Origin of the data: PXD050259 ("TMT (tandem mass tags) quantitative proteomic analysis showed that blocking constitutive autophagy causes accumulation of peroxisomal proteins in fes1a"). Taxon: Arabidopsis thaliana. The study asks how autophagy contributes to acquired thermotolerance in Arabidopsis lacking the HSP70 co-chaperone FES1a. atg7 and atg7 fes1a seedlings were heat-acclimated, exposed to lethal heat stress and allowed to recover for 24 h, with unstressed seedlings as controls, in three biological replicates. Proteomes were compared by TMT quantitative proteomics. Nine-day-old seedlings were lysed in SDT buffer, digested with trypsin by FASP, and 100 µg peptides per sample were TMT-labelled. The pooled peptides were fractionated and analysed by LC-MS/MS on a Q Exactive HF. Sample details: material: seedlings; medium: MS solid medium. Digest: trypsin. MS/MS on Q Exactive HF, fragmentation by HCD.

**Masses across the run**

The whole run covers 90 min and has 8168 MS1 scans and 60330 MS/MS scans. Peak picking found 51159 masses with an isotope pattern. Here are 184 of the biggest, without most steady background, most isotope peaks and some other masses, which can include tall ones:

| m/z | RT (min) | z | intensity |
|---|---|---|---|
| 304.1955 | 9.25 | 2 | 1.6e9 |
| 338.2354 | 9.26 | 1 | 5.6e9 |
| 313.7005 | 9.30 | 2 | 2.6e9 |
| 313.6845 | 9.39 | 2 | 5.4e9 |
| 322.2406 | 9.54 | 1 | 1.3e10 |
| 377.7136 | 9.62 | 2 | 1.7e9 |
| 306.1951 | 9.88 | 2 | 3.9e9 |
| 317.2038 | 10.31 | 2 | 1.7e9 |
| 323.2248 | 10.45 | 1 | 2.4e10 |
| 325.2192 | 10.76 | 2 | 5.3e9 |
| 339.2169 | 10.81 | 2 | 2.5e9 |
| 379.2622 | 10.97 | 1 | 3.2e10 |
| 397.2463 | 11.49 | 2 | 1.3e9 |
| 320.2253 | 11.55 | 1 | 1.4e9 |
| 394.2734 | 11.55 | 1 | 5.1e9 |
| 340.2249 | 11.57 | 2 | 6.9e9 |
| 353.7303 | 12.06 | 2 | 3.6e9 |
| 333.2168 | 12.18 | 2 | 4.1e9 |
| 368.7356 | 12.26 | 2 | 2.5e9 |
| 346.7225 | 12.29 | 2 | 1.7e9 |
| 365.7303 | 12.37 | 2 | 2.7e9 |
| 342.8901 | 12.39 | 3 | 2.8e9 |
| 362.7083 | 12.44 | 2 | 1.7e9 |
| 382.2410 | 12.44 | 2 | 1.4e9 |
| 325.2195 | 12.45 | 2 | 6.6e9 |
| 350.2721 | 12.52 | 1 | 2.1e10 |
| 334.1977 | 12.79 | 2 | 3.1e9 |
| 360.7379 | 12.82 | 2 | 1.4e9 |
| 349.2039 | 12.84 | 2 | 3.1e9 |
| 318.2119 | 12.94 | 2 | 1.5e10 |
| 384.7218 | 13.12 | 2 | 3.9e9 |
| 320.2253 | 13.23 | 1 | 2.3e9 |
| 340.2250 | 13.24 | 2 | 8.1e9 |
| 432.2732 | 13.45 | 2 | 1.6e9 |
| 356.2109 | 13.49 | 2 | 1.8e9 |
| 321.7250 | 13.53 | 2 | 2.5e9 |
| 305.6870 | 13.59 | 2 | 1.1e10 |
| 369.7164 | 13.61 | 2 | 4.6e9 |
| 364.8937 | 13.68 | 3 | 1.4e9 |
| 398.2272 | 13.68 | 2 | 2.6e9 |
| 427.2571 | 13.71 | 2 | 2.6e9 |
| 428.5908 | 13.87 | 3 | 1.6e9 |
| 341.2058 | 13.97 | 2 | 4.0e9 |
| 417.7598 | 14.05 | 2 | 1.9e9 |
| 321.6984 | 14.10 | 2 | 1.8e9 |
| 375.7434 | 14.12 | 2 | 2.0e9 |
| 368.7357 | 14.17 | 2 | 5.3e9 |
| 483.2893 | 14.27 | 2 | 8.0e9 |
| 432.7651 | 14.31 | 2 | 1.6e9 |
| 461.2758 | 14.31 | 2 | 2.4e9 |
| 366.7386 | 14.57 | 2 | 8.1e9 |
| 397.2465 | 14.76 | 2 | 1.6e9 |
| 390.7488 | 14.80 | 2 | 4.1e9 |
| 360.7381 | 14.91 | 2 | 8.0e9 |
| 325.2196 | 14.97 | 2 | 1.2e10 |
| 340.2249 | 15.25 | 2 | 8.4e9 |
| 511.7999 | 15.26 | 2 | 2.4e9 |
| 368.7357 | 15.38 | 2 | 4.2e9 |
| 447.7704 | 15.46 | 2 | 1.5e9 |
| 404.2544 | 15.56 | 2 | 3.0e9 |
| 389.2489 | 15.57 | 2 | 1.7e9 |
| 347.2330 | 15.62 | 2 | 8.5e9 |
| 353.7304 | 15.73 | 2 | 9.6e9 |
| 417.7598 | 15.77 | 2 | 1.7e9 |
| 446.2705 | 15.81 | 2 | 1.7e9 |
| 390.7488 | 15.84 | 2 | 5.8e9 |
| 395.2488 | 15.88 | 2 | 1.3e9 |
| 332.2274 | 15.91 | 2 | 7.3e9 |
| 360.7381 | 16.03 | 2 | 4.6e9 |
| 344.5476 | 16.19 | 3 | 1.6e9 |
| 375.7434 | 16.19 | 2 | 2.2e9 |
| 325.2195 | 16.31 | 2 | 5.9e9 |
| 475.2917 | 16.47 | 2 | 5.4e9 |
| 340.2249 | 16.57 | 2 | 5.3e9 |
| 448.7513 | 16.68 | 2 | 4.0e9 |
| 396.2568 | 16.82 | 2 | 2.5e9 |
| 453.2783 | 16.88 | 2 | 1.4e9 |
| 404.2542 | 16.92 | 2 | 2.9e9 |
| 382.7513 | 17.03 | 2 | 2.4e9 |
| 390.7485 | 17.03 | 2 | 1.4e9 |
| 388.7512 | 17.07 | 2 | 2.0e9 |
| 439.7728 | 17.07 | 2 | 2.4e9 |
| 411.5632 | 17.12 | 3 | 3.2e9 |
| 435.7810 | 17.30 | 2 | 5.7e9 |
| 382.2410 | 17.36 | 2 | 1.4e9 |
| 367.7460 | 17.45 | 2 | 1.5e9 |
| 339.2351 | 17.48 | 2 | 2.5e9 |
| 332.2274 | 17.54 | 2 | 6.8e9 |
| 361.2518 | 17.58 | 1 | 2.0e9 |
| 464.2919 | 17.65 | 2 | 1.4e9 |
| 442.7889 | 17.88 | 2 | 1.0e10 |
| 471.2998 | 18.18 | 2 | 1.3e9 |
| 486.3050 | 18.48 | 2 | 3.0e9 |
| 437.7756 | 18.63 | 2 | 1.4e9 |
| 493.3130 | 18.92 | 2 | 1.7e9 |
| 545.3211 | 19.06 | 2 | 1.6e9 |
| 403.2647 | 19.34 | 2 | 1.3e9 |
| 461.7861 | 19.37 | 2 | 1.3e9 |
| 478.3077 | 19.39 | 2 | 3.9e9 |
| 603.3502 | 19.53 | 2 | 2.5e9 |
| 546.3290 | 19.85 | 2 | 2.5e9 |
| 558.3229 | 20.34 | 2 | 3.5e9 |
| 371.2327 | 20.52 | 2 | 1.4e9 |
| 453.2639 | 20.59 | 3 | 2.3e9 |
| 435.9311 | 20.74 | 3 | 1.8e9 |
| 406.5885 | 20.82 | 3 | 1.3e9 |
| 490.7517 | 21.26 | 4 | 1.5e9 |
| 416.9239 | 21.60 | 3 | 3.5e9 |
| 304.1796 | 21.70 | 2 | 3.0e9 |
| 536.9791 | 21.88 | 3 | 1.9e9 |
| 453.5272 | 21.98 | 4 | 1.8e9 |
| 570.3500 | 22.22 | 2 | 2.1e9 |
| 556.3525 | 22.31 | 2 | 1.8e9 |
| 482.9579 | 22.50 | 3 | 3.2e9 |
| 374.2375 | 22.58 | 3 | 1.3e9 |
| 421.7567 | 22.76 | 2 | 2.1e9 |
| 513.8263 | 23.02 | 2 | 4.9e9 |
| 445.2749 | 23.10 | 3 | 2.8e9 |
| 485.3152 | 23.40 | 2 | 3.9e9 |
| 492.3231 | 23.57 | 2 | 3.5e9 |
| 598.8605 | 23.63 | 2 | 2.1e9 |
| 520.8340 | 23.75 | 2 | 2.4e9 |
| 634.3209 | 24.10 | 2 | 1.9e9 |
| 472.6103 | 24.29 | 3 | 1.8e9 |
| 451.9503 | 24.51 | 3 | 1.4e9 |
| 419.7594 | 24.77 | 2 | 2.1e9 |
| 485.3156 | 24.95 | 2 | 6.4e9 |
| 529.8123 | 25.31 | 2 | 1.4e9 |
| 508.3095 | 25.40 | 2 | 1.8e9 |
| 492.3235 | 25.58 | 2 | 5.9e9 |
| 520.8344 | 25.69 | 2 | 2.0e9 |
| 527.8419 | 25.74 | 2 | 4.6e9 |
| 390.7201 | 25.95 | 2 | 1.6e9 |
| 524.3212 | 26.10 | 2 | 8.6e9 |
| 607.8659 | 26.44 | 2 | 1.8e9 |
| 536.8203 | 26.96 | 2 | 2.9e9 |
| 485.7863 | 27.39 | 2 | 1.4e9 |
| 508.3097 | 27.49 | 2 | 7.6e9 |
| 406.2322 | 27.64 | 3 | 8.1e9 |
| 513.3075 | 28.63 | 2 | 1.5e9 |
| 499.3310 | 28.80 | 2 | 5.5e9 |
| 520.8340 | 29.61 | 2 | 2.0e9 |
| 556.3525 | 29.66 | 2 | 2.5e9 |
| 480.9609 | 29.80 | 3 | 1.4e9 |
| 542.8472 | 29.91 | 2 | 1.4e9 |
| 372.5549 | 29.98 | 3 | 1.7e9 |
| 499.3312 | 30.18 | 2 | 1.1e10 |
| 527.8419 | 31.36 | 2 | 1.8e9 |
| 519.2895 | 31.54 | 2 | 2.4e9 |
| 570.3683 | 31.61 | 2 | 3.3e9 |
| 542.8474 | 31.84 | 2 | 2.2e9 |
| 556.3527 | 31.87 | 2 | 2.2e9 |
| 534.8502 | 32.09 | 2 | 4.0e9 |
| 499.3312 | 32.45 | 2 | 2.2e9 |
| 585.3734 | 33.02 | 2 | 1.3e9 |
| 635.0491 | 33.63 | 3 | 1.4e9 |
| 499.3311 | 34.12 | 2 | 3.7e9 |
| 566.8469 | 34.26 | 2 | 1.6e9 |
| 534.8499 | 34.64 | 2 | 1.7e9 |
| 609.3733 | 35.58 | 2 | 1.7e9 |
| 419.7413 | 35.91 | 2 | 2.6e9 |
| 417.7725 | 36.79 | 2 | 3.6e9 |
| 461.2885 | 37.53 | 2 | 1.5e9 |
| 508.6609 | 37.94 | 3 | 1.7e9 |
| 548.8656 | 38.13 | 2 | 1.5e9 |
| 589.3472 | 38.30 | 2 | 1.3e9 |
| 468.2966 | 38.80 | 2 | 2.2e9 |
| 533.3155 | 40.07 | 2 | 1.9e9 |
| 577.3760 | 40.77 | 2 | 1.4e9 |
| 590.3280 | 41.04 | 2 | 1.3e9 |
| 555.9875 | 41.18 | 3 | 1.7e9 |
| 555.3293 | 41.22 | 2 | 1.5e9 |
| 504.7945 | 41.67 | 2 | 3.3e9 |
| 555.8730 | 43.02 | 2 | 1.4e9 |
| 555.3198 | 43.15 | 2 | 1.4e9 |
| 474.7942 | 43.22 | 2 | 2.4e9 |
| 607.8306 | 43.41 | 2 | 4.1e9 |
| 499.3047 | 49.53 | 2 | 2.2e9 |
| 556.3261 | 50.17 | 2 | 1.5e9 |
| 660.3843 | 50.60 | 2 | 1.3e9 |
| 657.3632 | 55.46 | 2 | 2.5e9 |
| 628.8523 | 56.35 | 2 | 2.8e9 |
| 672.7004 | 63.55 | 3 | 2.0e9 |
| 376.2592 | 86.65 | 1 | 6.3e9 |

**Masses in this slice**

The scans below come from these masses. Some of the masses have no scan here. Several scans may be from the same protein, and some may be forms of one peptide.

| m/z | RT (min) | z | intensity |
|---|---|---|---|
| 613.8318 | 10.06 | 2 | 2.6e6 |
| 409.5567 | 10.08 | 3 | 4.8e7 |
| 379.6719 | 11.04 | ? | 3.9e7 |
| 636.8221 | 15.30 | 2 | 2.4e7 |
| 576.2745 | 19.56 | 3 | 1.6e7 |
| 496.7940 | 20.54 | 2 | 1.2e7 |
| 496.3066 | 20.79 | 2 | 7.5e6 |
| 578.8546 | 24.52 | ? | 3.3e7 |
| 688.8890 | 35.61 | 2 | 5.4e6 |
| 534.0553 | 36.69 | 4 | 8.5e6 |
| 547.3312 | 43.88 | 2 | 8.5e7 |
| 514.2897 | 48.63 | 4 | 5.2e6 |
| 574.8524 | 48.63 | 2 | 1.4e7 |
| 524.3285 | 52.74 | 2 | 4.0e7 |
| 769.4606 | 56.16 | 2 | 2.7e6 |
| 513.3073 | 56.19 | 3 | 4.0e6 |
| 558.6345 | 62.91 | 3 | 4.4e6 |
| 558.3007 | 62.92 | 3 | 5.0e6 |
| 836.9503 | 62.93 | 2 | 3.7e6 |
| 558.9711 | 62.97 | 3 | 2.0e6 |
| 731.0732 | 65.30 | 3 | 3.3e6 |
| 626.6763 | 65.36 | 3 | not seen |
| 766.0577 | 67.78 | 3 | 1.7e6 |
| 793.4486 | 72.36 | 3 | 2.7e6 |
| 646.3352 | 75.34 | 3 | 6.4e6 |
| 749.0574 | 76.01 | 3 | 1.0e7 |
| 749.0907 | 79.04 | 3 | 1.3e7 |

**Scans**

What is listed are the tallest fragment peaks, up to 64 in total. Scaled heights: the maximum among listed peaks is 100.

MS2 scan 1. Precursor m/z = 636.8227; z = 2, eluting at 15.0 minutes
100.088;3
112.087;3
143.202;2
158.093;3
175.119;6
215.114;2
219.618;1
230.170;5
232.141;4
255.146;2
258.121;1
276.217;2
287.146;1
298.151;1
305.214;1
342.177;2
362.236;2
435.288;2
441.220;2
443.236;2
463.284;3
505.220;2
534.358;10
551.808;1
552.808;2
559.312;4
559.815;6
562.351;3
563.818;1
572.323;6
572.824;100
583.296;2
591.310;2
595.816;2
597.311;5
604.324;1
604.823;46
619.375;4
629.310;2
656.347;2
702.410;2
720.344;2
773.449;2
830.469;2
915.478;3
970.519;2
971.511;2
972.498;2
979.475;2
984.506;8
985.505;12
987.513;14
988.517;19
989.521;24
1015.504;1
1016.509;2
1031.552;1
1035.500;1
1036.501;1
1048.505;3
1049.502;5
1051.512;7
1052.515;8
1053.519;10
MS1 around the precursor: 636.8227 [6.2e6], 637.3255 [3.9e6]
Rank 1: (+304.21)-GTVGM(+15.99)AGM(+15.99)GR
Estimated probability: 90%
Fragment matches: p-CH4SO(2+) 604.823 | a3 534.358 | y1 175.119 | y2 232.141 | b4 619.375 | b3 562.351 | y1-NH3 158.093 | b2 463.284 | R-NH3 immonium 112.087 | a2 435.288 | b6-CH4SO 773.449 | b1 362.236 | b5-CH4SO 702.410 | y5-CH4SO 443.236 | y2-NH3 215.114 | b7-CH4SO 830.469 | cleaved tag 305.214

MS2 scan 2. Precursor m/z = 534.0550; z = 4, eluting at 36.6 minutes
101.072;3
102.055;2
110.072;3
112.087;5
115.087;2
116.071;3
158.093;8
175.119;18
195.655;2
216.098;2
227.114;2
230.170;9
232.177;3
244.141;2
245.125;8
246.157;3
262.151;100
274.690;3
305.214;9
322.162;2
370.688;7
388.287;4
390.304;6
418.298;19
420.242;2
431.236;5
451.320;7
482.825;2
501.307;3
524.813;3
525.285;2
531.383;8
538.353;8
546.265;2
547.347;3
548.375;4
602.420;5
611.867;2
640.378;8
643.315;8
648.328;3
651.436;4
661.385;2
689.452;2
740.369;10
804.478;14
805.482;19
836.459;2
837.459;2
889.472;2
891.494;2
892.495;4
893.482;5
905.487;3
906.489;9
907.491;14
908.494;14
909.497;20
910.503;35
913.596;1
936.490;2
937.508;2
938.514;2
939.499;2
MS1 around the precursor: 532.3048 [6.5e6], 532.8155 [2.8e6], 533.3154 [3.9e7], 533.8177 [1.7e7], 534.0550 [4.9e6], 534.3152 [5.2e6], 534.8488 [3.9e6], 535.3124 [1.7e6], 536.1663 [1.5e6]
Rank 1: no reliable match

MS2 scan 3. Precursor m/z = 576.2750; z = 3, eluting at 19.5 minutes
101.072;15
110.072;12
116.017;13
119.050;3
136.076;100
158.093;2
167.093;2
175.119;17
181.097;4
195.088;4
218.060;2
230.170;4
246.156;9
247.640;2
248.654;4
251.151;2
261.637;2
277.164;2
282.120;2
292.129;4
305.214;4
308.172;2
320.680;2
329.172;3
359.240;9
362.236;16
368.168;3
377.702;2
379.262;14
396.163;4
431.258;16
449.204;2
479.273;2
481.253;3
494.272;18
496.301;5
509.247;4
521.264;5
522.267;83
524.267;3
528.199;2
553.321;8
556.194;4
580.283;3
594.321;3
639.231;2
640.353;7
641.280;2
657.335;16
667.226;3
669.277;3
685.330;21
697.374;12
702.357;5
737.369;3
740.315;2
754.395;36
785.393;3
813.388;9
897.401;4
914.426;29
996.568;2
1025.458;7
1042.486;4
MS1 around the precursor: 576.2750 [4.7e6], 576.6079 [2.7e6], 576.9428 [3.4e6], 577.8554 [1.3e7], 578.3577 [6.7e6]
Rank 1: (+304.21)-GC(+57.02)YQC(+57.02)GGSGHLAR
Estimated probability: 99%
Fragment matches: Y immonium 136.076 | b2 522.267 | y8 754.395 | y9 914.426 | b3 685.330 | a2 494.272 | y1 175.119 | b1 362.236 | a3 657.335 | Q immonium 101.072 | y7 697.374 | H immonium 110.072 | y3 359.240 | y2 246.156 | b4 813.388 | y5 553.321 | y10-NH3 1025.458 | y6 640.353 | y4 496.301 | y9-NH3 897.401 | y4(2+) 248.654 | int(GH) 195.088 | int(YQ) 292.129 | cleaved tag 305.214 | y10 1042.486 | y8-NH3 737.369 | a4 785.393 | y8(2+) 377.702 | y6(2+) 320.680 | int(HL) 251.151 | y5(2+) 277.164 | y1-NH3 158.093 | int(GH-CO) 167.093 | int(SGH) 282.120 | int(GHL) 308.172 | y9-NH3(2+) 449.204 | y4-NH3 479.273 | int(C(+57.02)G) 218.060

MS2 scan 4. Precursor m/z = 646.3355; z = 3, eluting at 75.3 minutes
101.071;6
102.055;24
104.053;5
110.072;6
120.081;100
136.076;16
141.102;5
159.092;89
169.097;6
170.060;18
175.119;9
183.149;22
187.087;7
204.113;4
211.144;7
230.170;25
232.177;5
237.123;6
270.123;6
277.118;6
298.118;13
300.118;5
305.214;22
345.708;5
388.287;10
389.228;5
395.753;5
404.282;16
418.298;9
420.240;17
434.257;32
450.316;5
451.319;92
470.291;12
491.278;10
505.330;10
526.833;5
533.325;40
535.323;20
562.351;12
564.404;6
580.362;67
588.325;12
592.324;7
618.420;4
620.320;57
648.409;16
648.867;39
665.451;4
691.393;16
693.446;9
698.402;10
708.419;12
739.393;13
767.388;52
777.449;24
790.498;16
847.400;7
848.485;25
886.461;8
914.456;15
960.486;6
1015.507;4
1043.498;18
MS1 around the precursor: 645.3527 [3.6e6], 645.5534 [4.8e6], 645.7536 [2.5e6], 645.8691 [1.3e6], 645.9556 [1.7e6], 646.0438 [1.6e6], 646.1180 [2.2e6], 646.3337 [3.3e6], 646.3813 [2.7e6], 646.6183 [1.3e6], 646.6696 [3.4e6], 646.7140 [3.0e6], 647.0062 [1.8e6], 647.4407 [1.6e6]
Rank 1: (+304.21)-DAEFFEWQEK(+304.21)
Estimated probability: 99%
Fragment matches: F immonium 120.081 | y1 451.319 | W immonium 159.092 | y2 580.362 | b3 620.320 | b4 767.388 | E immonium 102.055 | cleaved tag 305.214 | b6 1043.498 | b1 420.240 | y3-NH3 691.393 | b5 914.456 | a4 739.393 | y2-H2O 562.351 | y3 708.419 | b2 491.278 | a5 886.461 | a3 592.324 | int(EF) 277.118 | Q immonium 101.071 | y3-H2O(2+) 345.708 | a6 1015.507

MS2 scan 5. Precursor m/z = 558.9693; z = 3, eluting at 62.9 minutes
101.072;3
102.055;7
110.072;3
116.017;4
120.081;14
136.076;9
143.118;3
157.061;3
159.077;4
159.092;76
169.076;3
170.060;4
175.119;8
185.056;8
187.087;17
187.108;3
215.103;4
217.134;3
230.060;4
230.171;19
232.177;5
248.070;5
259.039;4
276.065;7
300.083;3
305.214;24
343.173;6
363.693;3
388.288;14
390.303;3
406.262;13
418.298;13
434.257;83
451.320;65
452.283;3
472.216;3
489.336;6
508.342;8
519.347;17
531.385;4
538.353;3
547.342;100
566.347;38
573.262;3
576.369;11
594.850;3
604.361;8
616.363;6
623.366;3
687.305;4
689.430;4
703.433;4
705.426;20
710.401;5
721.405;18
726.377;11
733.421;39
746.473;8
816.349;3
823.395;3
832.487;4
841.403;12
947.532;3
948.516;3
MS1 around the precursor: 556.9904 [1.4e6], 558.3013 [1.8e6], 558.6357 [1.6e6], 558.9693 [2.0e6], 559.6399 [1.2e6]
Rank 1: (+304.21)-ELWVDC(+57.02)DK(+304.21) selected as M+2
Estimated probability: 99%
Fragment matches: b2 547.342 | b1 434.257 | W immonium 159.092 | y1 451.320 | b3 733.421 | y2 566.347 | cleaved tag 305.214 | a3 705.426 | a2 519.347 | a1 406.262 | y4 841.403 | y3 726.377 | int(DC(+57.02)) 276.065 | E immonium 102.055 | int(DC(+57.02)-CO) 248.070 | int(VD) 215.103 | b4 832.487 | int(VD-CO) 187.108 | y3(2+) 363.693 | y4-H2O 823.395

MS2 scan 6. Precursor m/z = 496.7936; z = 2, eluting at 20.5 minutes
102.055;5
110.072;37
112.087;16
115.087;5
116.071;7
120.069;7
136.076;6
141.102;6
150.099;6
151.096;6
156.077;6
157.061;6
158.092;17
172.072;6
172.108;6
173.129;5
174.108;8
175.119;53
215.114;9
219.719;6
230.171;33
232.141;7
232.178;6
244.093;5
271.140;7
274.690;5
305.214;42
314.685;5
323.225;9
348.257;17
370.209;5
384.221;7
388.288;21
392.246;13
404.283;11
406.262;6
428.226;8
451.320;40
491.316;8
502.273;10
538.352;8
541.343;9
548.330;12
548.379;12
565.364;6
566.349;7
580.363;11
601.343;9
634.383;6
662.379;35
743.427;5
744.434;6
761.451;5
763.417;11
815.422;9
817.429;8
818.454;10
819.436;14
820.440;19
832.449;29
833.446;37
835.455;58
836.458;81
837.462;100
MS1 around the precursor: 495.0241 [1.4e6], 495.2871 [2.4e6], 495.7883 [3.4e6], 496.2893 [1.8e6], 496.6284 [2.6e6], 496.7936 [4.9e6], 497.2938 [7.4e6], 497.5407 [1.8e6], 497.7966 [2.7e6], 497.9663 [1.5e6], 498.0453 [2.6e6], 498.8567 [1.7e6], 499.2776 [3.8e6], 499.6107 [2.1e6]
Rank 1: (+304.21)-SVGNVGR
Estimated probability: 99%
Fragment matches: y1 175.119 | cleaved tag 305.214 | b4 662.379 | y1-NH3 158.092 | R-NH3 immonium 112.087 | b1 392.246 | b3 548.330 | y5 502.273 | y6 601.343 | y2-NH3 215.114 | b2 491.316 | y4-NH3 428.226 | y2 232.141 | int(VGN) 271.140 | a4 634.383 | int(VGNV) 370.209 | b5 761.451

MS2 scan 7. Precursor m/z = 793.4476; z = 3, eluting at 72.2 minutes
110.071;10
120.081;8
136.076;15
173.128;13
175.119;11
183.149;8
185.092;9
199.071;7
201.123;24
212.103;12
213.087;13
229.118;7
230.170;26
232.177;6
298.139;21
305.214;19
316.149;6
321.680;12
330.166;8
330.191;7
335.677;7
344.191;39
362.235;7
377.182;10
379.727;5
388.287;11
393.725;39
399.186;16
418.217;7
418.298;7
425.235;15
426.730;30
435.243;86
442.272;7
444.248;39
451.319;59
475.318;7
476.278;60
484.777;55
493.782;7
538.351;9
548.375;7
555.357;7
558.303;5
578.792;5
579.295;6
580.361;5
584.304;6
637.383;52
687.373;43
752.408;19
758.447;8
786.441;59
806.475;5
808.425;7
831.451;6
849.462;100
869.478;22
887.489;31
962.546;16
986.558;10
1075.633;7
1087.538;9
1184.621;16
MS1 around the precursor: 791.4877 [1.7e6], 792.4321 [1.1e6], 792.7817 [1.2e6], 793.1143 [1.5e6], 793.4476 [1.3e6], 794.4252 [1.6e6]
Rank 1: (+304.21)-GNPNVTVESVILPDGEK(+304.21) selected as M+2
Estimated probability: 99%
Fragment matches: y5 849.462 | b2 476.278 | b5 786.441 | y1 451.319 | y3 637.383 | b4 687.373 | b6 887.489 | int(VT) 201.123 | b6-H2O 869.478 | int(VES-H2O) 298.139 | cleaved tag 305.214 | y4 752.408 | y6 962.546 | b9-H2O 1184.621 | y5(2+) 425.235 | int(VT-CO) 173.128 | int(PD) 213.087 | int(NP) 212.103 | b7 986.558 | int(PD-CO) 185.092 | a5 758.447 | int(TVE) 330.166 | y7 1075.633 | b1 362.235 | int(VE) 229.118 | y5-H2O 831.451 | int(VES) 316.149 | y2 580.361

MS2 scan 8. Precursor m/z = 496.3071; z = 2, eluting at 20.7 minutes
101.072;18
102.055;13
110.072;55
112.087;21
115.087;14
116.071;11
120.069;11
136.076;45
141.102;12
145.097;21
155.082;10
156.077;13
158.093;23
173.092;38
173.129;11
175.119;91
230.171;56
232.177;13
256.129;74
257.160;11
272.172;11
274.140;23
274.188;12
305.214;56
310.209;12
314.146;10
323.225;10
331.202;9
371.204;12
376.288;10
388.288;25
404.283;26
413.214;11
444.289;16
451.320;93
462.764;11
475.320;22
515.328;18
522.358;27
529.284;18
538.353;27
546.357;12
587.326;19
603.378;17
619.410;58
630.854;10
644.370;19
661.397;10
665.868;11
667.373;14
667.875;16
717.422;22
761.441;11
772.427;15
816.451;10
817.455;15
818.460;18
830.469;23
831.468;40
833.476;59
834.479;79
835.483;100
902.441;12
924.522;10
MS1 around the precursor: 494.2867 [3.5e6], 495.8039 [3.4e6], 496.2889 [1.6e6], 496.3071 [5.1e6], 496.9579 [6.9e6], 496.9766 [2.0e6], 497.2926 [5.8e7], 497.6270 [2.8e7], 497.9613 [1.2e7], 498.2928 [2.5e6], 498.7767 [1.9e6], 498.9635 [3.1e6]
Rank 1: (+304.21)-VAAGNVR selected as M+1
Estimated probability: 99%
Fragment matches: y1 175.119 | cleaved tag 305.214 | b1 404.283 | y1-NH3 158.093 | b5 717.422 | b2 475.320 | R-NH3 immonium 112.087 | y6 587.326 | b4 603.378 | y3-NH3 371.204 | b3 546.357 | y2 274.188 | y2-NH3 257.160 | a1 376.288

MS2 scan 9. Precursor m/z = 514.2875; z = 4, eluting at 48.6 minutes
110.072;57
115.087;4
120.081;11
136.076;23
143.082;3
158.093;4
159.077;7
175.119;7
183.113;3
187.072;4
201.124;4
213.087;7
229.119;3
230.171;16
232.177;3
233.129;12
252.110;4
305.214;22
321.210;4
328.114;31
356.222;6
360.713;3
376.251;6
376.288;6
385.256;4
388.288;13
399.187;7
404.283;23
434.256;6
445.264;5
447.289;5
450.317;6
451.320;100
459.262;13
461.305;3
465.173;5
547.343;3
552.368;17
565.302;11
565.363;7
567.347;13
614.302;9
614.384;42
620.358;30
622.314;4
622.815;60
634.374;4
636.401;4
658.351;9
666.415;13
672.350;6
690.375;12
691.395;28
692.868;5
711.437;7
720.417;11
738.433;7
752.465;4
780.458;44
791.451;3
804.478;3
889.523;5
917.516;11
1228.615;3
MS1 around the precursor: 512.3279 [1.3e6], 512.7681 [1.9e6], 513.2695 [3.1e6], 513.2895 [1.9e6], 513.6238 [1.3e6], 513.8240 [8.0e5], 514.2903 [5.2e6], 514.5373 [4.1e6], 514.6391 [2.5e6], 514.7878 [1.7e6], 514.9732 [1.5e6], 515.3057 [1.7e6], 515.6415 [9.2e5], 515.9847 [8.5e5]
Rank 1: (+304.21)-VYVNHPDDVPYK(+304.21)
Estimated probability: 99%
Fragment matches: y1 451.320 | b8(2+) 622.815 | H immonium 110.072 | b4 780.458 | y2 614.384 | int(PDD) 328.114 | Y immonium 136.076 | b1 404.283 | cleaved tag 305.214 | b3 666.415 | b5(2+) 459.262 | b2 567.347 | b5 917.516 | b7(2+) 565.302 | b8-NH3(2+) 614.302 | y3 711.437 | int(PD) 213.087 | y3(2+) 356.222 | a1 376.288 | b9(2+) 672.350 | a5 889.523 | int(HPDD) 465.173 | a4 752.465 | int(NH) 252.110

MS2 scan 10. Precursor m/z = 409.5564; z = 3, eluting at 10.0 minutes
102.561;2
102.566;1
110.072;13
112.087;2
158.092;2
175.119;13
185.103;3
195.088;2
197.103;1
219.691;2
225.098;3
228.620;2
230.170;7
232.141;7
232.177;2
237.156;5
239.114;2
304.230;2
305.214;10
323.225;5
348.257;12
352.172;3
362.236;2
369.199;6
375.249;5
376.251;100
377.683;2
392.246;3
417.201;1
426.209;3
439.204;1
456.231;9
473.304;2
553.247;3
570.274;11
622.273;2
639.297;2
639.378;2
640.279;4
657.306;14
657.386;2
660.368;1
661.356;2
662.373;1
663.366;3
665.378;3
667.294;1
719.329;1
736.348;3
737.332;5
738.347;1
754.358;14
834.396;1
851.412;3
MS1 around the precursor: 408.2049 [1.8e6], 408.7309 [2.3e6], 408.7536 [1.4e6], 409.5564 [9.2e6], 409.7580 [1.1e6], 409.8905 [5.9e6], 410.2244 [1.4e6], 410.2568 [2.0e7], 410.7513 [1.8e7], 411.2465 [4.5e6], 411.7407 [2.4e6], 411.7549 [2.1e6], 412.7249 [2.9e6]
Rank 1: (+304.21)-APPSNSHGR
Estimated probability: 99%
Fragment matches: b1 376.251 | y6 657.306 | y7 754.358 | H immonium 110.072 | y1 175.119 | a1 348.257 | y5 570.274 | cleaved tag 305.214 | y4 456.231 | y2 232.141 | y3 369.199 | y7-NH3 737.332 | y6-NH3 640.279 | int(SH) 225.098 | y5-NH3 553.247 | y8(2+) 426.209 | y8 851.412 | y3(2+) 185.103 | y7-H2O 736.348 | y3-NH3 352.172 | y1-NH3 158.092 | y6-H2O 639.297 | y7(2+) 377.683 | b2 473.304 | int(HG) 195.088 | R-NH3 immonium 112.087 | y4(2+) 228.620 | b4-H2O 639.378 | b4 657.386 | y4-NH3 439.204 | int(SH-CO) 197.103 | y8-H2O(2+) 417.201

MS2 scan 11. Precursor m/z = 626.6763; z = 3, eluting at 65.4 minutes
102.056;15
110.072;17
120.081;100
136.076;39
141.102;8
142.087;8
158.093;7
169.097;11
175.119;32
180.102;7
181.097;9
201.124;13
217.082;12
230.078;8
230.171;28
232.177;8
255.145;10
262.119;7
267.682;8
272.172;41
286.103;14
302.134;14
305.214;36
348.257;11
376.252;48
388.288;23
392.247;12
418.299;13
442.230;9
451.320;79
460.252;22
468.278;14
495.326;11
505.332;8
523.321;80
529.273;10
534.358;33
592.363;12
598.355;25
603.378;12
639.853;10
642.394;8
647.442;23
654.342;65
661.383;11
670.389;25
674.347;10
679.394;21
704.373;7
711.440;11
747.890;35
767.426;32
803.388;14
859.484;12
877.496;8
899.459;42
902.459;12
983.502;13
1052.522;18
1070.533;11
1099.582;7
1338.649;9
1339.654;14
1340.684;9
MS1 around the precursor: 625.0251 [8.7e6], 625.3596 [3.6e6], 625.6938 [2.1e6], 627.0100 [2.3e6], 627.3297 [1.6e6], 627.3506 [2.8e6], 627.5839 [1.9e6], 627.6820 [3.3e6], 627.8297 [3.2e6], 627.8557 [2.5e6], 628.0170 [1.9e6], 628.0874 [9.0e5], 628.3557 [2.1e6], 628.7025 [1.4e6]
Rank 1: (+304.21)-SISSPTVVEVDLGDR
Estimated probability: 99%
Fragment matches: cleaved tag 305.214 | y1 175.119 | y4 460.252 | b4 679.394 | E immonium 102.056 | y7 803.388 | y8 902.459 | b6-H2O 859.484 | b3 592.363 | b1 392.247 | b4-H2O 661.383 | y6 674.347 | b2 505.332 | b6 877.496 | y1-NH3 158.093
Another precursor seems to contribute: (+304.21)-AFFNDISETSK(+304.21)EQEPR/4 at m/z 627.33, with y2 272.172 | b2 523.321 | y4 529.273 | b3 670.389 | b5 899.459 | b7 1099.582

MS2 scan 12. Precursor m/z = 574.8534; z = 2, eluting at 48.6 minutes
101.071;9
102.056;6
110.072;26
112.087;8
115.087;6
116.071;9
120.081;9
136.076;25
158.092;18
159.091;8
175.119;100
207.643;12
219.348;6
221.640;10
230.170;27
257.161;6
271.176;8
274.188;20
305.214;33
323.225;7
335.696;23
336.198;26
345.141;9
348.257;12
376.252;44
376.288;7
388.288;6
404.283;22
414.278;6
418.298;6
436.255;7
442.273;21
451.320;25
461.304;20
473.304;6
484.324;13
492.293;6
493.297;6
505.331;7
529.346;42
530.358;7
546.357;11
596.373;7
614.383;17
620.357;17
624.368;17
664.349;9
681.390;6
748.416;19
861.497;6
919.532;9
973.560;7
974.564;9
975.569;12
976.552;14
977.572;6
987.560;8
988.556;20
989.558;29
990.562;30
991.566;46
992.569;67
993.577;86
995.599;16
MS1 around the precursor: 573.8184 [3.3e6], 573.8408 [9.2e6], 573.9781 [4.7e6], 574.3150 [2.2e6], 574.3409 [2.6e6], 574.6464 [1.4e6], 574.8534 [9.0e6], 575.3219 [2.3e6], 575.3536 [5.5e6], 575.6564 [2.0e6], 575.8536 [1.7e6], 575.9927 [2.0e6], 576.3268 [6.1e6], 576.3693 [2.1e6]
Rank 1: (+304.21)-VTDQILR
Estimated probability: 98%
Fragment matches: y1 175.119 | y4 529.346 | cleaved tag 305.214 | b1 404.283 | b4 748.416 | y1-NH3 158.092 | b3 620.357 | Q immonium 101.071 | int(TDQ) 345.141 | R-NH3 immonium 112.087 | y2-NH3 271.176 | b2 505.331 | a1 376.288 | b5 861.497

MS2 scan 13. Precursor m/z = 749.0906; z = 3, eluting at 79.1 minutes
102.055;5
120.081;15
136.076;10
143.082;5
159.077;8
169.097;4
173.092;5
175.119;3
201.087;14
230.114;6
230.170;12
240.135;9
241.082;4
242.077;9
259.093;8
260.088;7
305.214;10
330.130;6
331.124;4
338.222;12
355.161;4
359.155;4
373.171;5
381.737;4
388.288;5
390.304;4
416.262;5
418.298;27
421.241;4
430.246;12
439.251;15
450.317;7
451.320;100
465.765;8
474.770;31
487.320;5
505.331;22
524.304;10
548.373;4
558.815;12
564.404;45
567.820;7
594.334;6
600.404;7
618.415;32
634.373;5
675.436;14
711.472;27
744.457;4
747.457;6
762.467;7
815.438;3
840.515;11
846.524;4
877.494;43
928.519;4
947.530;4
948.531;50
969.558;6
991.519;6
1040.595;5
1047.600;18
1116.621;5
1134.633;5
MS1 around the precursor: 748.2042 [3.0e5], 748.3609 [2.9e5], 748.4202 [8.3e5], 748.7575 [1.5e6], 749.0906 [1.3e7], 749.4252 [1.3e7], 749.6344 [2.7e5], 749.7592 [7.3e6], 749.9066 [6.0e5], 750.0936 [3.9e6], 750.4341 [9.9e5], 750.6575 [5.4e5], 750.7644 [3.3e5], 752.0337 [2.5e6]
Rank 1: (+304.21)-ISIGSDAVSAAEEFIK(+304.21)
Estimated probability: 99%
Fragment matches: y1 451.320 | b7 948.531 | y2 564.404 | b6 877.494 | b3 618.415 | b1 418.298 | y3 711.472 | b2 505.331 | b8 1047.600 | F immonium 120.081 | int(AE) 201.087 | b4 675.436 | y4 840.515 | cleaved tag 305.214 | int(GSD-H2O) 242.077 | int(SA) 159.077 | int(EE) 259.093 | int(GSD) 260.088 | b3-H2O 600.404 | b5 762.467 | int(AEE) 330.130 | y5 969.558 | int(SAA) 230.114 | E immonium 102.055 | b2-H2O 487.320 | int(AA) 143.082 | b9 1134.633 | int(IGSD) 373.171 | b9-H2O 1116.621 | int(AE-CO) 173.092 | y6 1040.595 | int(EE-H2O) 241.082 | int(GSDA) 331.124 | int(SAAE) 359.155 | b5-H2O 744.457 | a1 390.304
Another precursor seems to contribute: (+304.21)-EVTIVNTGTVLQVGDGIAR/3 at m/z 749.43, with y1 175.119 | y4 416.262 | b3 634.373 | b4 747.457 | y8 815.438 | b5 846.524 | y9 928.519

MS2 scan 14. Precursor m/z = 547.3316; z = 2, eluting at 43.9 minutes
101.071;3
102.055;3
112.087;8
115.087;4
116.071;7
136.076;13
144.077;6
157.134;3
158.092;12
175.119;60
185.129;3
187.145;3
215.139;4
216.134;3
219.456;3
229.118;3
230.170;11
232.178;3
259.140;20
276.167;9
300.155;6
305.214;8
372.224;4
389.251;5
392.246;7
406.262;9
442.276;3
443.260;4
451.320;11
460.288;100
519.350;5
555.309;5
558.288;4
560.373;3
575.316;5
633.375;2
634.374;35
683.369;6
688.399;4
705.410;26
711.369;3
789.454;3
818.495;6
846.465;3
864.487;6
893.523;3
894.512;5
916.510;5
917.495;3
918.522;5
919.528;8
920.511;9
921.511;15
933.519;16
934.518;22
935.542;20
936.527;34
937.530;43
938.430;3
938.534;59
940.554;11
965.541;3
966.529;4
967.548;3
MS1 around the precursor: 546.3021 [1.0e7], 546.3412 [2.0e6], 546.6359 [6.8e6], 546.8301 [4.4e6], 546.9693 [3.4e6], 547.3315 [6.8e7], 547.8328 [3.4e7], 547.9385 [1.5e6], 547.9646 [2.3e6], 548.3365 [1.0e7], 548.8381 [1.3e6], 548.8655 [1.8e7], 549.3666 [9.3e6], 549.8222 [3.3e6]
Rank 1: (+304.21)-TIDALTR
Estimated probability: 99%
Fragment matches: y4 460.288 | y1 175.119 | b3 634.374 | b4 705.410 | y2-NH3 259.140 | y1-NH3 158.092 | b1 406.262 | y2 276.167 | cleaved tag 305.214 | R-NH3 immonium 112.087 | b5 818.495 | int(IDA) 300.155 | b2 519.350 | y5 575.316 | y3 389.251 | y5-NH3 558.288 | int(LT) 215.139 | y3-NH3 372.224 | y4-NH3 443.260 | y6 688.399 | int(AL) 185.129 | int(LT-CO) 187.145 | int(AL-CO) 157.134 | y4-H2O 442.276 | int(ID) 229.118

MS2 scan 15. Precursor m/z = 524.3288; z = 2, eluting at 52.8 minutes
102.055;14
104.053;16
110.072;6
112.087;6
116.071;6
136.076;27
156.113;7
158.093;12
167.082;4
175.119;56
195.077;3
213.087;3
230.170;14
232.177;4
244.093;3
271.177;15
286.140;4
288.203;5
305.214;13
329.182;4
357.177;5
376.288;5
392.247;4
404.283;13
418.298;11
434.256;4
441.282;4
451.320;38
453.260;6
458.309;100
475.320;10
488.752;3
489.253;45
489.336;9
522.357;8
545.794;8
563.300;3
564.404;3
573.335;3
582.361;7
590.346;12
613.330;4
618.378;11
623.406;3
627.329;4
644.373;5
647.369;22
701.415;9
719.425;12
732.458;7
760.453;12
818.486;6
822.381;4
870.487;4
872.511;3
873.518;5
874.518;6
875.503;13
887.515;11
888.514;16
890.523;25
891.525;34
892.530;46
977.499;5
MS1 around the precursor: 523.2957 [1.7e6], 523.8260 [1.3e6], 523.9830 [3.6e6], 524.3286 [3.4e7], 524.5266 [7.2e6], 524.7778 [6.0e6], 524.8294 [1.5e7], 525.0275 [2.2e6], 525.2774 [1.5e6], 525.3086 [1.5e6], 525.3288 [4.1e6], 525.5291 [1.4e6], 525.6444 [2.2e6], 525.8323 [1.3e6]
Rank 1: (+304.21)-VADGLLR
Estimated probability: 99%
Fragment matches: y4 458.309 | y1 175.119 | b4 647.369 | y2-NH3 271.177 | cleaved tag 305.214 | b1 404.283 | b5 760.453 | b3 590.346 | y1-NH3 158.093 | b2 475.320 | a5 732.458 | R-NH3 immonium 112.087 | a1 376.288 | y2 288.203 | int(ADGL) 357.177 | y6 644.373 | y4-NH3 441.282 | int(DGL) 286.140 | y5 573.335 | int(ADG) 244.093

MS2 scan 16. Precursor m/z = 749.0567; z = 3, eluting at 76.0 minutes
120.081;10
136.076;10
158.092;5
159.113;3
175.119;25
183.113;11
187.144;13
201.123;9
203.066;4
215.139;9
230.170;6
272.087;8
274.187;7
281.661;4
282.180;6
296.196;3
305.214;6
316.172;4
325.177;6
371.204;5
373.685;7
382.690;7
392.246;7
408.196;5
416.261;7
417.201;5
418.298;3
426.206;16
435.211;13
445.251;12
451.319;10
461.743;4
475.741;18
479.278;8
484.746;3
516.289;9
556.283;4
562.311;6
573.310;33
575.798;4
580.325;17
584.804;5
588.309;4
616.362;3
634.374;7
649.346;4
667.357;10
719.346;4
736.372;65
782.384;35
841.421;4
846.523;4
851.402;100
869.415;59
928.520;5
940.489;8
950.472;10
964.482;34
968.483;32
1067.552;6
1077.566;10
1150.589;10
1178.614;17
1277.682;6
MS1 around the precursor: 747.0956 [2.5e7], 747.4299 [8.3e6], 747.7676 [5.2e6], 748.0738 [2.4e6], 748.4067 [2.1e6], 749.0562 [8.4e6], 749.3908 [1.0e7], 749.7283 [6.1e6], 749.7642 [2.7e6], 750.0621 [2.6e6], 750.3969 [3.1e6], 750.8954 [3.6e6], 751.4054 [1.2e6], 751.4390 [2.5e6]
Rank 1: (+304.21)-SSTSDSVVTLLDYGAGNVR
Estimated probability: 99%
Fragment matches: y8 851.402 | y7 736.372 | b6 869.415 | b5 782.384 | y9 964.482 | y6 573.310 | b7 968.483 | y1 175.119 | b3 580.325 | y11 1178.614 | y8(2+) 426.206 | int(TL-CO) 187.144 | y4 445.251 | int(VT-H2O) 183.113 | y10 1077.566 | b4 667.357 | Y immonium 136.076 | b7-H2O 950.472 | b9-H2O 1150.589 | int(VT) 201.123 | int(TL) 215.139 | y5 516.289 | a7 940.489 | b2 479.278 | b1 392.246 | y2 274.187 | b8 1067.552 | cleaved tag 305.214 | y12 1277.682 | b3-H2O 562.311 | y8-H2O(2+) 417.201 | y1-NH3 158.092 | y3-NH3 371.204 | b4-H2O 649.346 | int(SD) 203.066 | y6-NH3 556.283 | a6 841.421 | y7-NH3 719.346

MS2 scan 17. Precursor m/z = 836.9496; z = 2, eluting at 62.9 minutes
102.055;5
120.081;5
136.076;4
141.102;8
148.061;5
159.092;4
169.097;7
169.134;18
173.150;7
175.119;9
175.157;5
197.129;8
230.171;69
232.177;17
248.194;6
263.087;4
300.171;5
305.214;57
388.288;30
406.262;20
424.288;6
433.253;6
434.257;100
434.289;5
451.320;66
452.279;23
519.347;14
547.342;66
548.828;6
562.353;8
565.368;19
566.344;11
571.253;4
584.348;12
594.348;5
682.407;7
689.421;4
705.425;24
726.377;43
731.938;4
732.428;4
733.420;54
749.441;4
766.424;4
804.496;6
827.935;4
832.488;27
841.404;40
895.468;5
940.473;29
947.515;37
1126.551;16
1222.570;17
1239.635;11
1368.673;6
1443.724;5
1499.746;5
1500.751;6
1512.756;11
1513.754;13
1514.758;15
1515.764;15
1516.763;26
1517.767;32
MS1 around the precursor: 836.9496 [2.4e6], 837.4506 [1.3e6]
Rank 1: (+304.21)-ELWVDC(+57.02)DK(+304.21)
Estimated probability: 99%
Fragment matches: b1 434.257 | b2 547.342 | y1 451.320 | cleaved tag 305.214 | b3 733.420 | y3 726.377 | y4 841.404 | b5 947.515 | y5 940.473 | b4 832.488 | a3 705.425 | a1 406.262 | b7 1222.570 | y6 1126.551 | a2 519.347 | y2 566.344 | y7 1239.635 | a4 804.496 | int(LW) 300.171 | E immonium 102.055 | y1-NH3 434.289 | p-H2O(2+) 827.935 | W immonium 159.092

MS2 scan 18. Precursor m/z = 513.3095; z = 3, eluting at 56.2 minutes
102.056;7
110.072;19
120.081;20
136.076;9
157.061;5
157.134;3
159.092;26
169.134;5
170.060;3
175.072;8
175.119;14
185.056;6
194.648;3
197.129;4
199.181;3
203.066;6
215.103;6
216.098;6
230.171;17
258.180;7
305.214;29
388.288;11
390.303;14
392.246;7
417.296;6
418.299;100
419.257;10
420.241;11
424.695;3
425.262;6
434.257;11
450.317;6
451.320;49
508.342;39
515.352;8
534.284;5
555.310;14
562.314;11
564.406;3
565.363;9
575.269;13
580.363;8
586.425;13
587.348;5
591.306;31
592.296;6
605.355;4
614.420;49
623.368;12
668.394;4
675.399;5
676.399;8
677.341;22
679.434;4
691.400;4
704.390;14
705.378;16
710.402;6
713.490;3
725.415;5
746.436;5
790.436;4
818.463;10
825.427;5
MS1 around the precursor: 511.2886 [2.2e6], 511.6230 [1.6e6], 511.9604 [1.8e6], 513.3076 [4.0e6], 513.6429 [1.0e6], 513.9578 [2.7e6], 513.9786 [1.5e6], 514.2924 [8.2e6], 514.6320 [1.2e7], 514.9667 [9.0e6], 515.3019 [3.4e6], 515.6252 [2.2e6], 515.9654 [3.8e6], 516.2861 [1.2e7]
Rank 1: (+304.21)-LPVVDSDGK(+304.21)
Estimated probability: 99%
Fragment matches: b1 418.299 | y1 451.320 | b3 614.420 | y2 508.342 | cleaved tag 305.214 | a1 390.303 | a3 586.425 | y3 623.368 | b2 515.352 | y4 710.402 | y5 825.427 | y3-H2O 605.355 | b4 713.490

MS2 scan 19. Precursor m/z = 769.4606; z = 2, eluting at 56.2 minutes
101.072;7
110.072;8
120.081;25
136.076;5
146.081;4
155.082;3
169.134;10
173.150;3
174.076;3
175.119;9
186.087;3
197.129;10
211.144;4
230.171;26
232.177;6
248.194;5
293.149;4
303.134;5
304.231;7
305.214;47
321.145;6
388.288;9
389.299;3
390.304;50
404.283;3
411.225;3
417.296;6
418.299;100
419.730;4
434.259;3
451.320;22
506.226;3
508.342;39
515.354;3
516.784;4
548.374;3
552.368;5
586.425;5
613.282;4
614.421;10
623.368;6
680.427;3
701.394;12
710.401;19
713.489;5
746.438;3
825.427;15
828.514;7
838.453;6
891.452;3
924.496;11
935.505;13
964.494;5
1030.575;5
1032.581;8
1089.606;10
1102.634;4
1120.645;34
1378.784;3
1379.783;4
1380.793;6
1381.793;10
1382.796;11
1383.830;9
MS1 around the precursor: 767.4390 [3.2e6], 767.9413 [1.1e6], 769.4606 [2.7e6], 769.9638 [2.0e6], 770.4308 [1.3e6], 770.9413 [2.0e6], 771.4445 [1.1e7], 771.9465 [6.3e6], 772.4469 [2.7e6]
The same neutral mass as scan 18, in a different charge state and at about the same time. Shared peaks include that scan's b2, b3, b4, y1, y2, y3, y4 and y5.
Rank 1: (+304.21)-LPVVDSDGK(+304.21)
Estimated probability: 99%
Fragment matches: b1 418.299 | a1 390.304 | cleaved tag 305.214 | y2 508.342 | y1 451.320 | y4 710.401 | y5 825.427 | y6 924.496 | b3 614.421 | int(PV-CO) 169.134 | int(PV) 197.129 | b5 828.514 | y3 623.368 | b4 713.489 | a3 586.425 | b7 1030.575 | int(PVVDSD) 613.282 | int(PVVD) 411.225 | b2 515.354

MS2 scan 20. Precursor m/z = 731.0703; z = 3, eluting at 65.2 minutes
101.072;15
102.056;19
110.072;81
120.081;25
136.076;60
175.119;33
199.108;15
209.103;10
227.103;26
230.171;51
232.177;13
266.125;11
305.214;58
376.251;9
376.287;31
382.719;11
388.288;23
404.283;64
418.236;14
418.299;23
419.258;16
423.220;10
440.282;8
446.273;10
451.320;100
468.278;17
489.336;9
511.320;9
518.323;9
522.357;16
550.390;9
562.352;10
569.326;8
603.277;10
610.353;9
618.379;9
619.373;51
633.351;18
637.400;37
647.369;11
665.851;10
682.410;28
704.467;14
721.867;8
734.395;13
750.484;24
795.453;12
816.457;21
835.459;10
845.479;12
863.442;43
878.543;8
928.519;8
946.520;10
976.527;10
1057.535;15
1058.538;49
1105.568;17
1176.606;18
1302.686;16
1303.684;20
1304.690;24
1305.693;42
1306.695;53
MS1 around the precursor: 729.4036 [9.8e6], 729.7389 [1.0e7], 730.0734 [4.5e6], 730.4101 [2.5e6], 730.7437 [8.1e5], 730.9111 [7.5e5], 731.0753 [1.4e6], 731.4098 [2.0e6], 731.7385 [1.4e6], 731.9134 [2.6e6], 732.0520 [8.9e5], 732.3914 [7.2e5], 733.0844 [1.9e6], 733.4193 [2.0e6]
Rank 1: (+304.21)-NVDTEIEAHQLWK(+304.21)
Estimated probability: 99%
Fragment matches: y1 451.320 | H immonium 110.072 | cleaved tag 305.214 | b5 863.442 | y2 637.400 | y3 750.484 | E immonium 102.056 | b8 1176.606 | b3 633.351 | b7 1105.568 | b1 419.258 | Q immonium 101.072 | b4 734.395 | b6 976.527 | b2 518.323 | y4 878.543

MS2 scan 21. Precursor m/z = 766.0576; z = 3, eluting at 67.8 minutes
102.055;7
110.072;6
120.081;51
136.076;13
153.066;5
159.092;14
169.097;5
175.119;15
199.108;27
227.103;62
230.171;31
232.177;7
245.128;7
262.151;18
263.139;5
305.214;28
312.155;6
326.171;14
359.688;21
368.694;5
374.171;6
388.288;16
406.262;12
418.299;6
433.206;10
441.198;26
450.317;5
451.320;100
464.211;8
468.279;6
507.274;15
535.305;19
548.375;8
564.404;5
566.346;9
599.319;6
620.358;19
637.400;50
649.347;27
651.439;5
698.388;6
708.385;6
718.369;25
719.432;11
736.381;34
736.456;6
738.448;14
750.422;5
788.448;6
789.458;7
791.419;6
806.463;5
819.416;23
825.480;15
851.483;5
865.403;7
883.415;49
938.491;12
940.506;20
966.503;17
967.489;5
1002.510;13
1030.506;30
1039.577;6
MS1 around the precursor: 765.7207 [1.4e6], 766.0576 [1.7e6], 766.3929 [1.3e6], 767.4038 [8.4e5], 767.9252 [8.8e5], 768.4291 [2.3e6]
Rank 1: (+304.21)-TENSM(+15.99)FPEVDSTWK(+304.21) selected as M+1
Estimated probability: 99%
Fragment matches: y1 451.320 | int(PE) 227.103 | F immonium 120.081 | y2 637.400 | b5 883.415 | b4 736.381 | cleaved tag 305.214 | int(PE-CO) 199.108 | b3 649.347 | int(PEVD) 441.198 | b4-H2O 718.369 | b5-CH4SO 819.416 | y5 940.506 | b2 535.305 | y4 825.480 | int(PEV) 326.171 | y3 738.448 | W immonium 159.092 | b1 406.262 | E immonium 102.055 | b5-H2O 865.403 | int(FP) 245.128 | int(FPE) 374.171 | y6 1039.577 | a4 708.385

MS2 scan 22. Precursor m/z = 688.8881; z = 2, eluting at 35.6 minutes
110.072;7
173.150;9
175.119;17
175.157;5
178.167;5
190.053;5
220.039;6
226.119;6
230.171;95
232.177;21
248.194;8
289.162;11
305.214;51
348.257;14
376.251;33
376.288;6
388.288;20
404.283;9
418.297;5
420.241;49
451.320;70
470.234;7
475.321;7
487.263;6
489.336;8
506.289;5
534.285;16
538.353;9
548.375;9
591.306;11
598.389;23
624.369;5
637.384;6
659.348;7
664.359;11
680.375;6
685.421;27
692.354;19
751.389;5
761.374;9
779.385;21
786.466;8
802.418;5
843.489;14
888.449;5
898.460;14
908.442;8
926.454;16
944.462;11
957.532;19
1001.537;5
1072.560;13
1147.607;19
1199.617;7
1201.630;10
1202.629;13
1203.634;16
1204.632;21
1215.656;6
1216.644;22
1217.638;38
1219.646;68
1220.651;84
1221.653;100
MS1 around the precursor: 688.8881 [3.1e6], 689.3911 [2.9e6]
Rank 1: (+304.21)-DNGTSFK(+304.21)
Estimated probability: 99%
Fragment matches: y1 451.320 | cleaved tag 305.214 | b1 420.241 | y3 685.421 | y2 598.389 | b5 779.385 | y6 957.532 | b4 692.354 | b6 926.454 | b2 534.285 | a6 898.460 | y5 843.489 | a4 664.359 | b3 591.306 | b5-H2O 761.374 | y4 786.466 | b6-H2O 908.442 | p-NH3(2+) 680.375 | a2 506.289 | a5 751.389

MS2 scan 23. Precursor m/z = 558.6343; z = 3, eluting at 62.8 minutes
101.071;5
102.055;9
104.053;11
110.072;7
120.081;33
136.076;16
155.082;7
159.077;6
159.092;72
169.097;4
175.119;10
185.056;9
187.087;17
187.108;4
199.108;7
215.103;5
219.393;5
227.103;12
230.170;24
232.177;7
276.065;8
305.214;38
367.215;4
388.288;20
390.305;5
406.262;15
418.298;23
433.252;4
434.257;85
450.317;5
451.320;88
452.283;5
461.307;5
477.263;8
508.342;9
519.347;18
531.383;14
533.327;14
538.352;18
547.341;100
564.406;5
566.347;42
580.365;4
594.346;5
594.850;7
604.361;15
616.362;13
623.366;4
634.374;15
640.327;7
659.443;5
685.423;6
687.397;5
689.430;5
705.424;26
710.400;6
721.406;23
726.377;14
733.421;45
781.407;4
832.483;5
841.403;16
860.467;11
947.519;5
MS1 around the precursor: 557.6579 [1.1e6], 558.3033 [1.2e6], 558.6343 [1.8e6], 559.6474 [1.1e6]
Rank 1: (+304.21)-ELWVDC(+57.02)DK(+304.21) selected as M+1
Estimated probability: 99%
Fragment matches: b2 547.341 | y1 451.320 | b1 434.257 | W immonium 159.092 | b3 733.421 | y2 566.347 | cleaved tag 305.214 | a3 705.424 | a2 519.347 | y4 841.403 | a1 406.262 | y3 726.377 | E immonium 102.055 | int(DC(+57.02)) 276.065 | b4 832.483 | int(VD) 215.103 | b5 947.519 | int(VD-CO) 187.108

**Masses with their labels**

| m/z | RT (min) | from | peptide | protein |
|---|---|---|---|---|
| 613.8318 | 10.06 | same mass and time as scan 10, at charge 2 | (+304.21)-APPSNSHGR | GPI transamidase component Gpi16 subunit family protein (A0A384K908) |
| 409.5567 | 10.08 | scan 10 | (+304.21)-APPSNSHGR | GPI transamidase component Gpi16 subunit family protein (A0A384K908) |
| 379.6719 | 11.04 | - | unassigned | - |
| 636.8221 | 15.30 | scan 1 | (+304.21)-GTVGM(+15.99)AGM(+15.99)GR | Peptidase A1 domain-containing protein (A0A5S9SDS5) |
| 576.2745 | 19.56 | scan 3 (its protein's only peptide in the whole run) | (+304.21)-GC(+57.02)YQC(+57.02)GGSGHLAR | CSP1 (rests on one peptide) |
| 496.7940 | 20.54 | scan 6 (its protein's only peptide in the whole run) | (+304.21)-SVGNVGR | HMGB5 (rests on one peptide) |
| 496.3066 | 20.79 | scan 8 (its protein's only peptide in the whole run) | (+304.21)-VAAGNVR selected as M+1 | CSP1 (rests on one peptide) |
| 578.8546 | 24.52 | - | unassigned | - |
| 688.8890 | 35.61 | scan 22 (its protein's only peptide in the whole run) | (+304.21)-DNGTSFK(+304.21) | PTAC6 (rests on one peptide) |
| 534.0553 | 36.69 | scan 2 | unassigned | - |
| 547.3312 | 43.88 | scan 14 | (+304.21)-TIDALTR | DHQS |
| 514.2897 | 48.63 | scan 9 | (+304.21)-VYVNHPDDVPYK(+304.21) | HISN4 |
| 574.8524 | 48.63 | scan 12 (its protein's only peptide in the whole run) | (+304.21)-VTDQILR | PAPS1 (rests on one peptide) |
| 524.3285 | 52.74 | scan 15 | (+304.21)-VADGLLR | DHQS |
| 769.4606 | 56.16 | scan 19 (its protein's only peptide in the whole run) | (+304.21)-LPVVDSDGK(+304.21) | CBSX1 (rests on one peptide) |
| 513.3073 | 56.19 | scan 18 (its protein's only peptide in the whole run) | (+304.21)-LPVVDSDGK(+304.21) | CBSX1 (rests on one peptide) |
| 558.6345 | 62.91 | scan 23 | (+304.21)-ELWVDC(+57.02)DK(+304.21) selected as M+1 | Peptidase A1 domain-containing protein (A0A5S9SDS5) |
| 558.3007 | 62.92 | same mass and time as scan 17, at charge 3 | (+304.21)-ELWVDC(+57.02)DK(+304.21) | Peptidase A1 domain-containing protein (A0A5S9SDS5) |
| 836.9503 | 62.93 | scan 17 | (+304.21)-ELWVDC(+57.02)DK(+304.21) | Peptidase A1 domain-containing protein (A0A5S9SDS5) |
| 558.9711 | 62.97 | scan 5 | (+304.21)-ELWVDC(+57.02)DK(+304.21) selected as M+2 | Peptidase A1 domain-containing protein (A0A5S9SDS5) |
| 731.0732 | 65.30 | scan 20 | (+304.21)-NVDTEIEAHQLWK(+304.21) | GPI transamidase component Gpi16 subunit family protein (A0A384K908) |
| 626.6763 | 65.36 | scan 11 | (+304.21)-SISSPTVVEVDLGDR | DHQS |
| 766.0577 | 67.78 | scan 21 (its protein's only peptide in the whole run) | (+304.21)-TENSM(+15.99)FPEVDSTWK(+304.21) selected as M+1 | CBSX1 (rests on one peptide) |
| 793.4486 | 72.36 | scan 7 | (+304.21)-GNPNVTVESVILPDGEK(+304.21) selected as M+2 | DHQS |
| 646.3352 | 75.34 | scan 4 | (+304.21)-DAEFFEWQEK(+304.21) | DHQS |
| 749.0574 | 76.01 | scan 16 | (+304.21)-SSTSDSVVTLLDYGAGNVR | HISN4 |
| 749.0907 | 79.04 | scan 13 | (+304.21)-ISIGSDAVSAAEEFIK(+304.21) | HISN4 |

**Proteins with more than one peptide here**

- Scans 1, 5, 17 and 23: 2 peptides of Peptidase A1 domain-containing protein (C24_LOCUS274, A0A5S9SDS5). These scans cover residues 67-74 and 172-181 of its 433 residues.
- Scans 3 and 8: 2 peptides of Cold shock protein 1 (CSP1, O65639). These scans cover residues 217-223 and 254-266 of its 299 residues.
- Scans 4, 7, 11, 14 and 15: 5 peptides of 3-dehydroquinate synthase, chloroplastic (DHQS, Q8VYV7). These scans cover residues 74-88, 130-153, 272-281 and 404-410 of its 442 residues.
- Scans 9, 13 and 16: 3 peptides of Imidazole glycerol phosphate synthase hisHF, chloroplastic (HISN4, Q9SZ30). These scans cover residues 57-75, 405-420 and 451-462 of its 592 residues.
- Scans 10 and 20: 2 peptides of GPI transamidase component Gpi16 subunit family protein (At3g07140, A0A384K908). These scans cover residues 55-63 and 295-307 of its 644 residues.
- Scans 18, 19 and 21: 2 peptides of CBS domain-containing protein CBSX1, chloroplastic (CBSX1, O23193). These scans cover residues 141-154 and 203-211 of its 236 residues.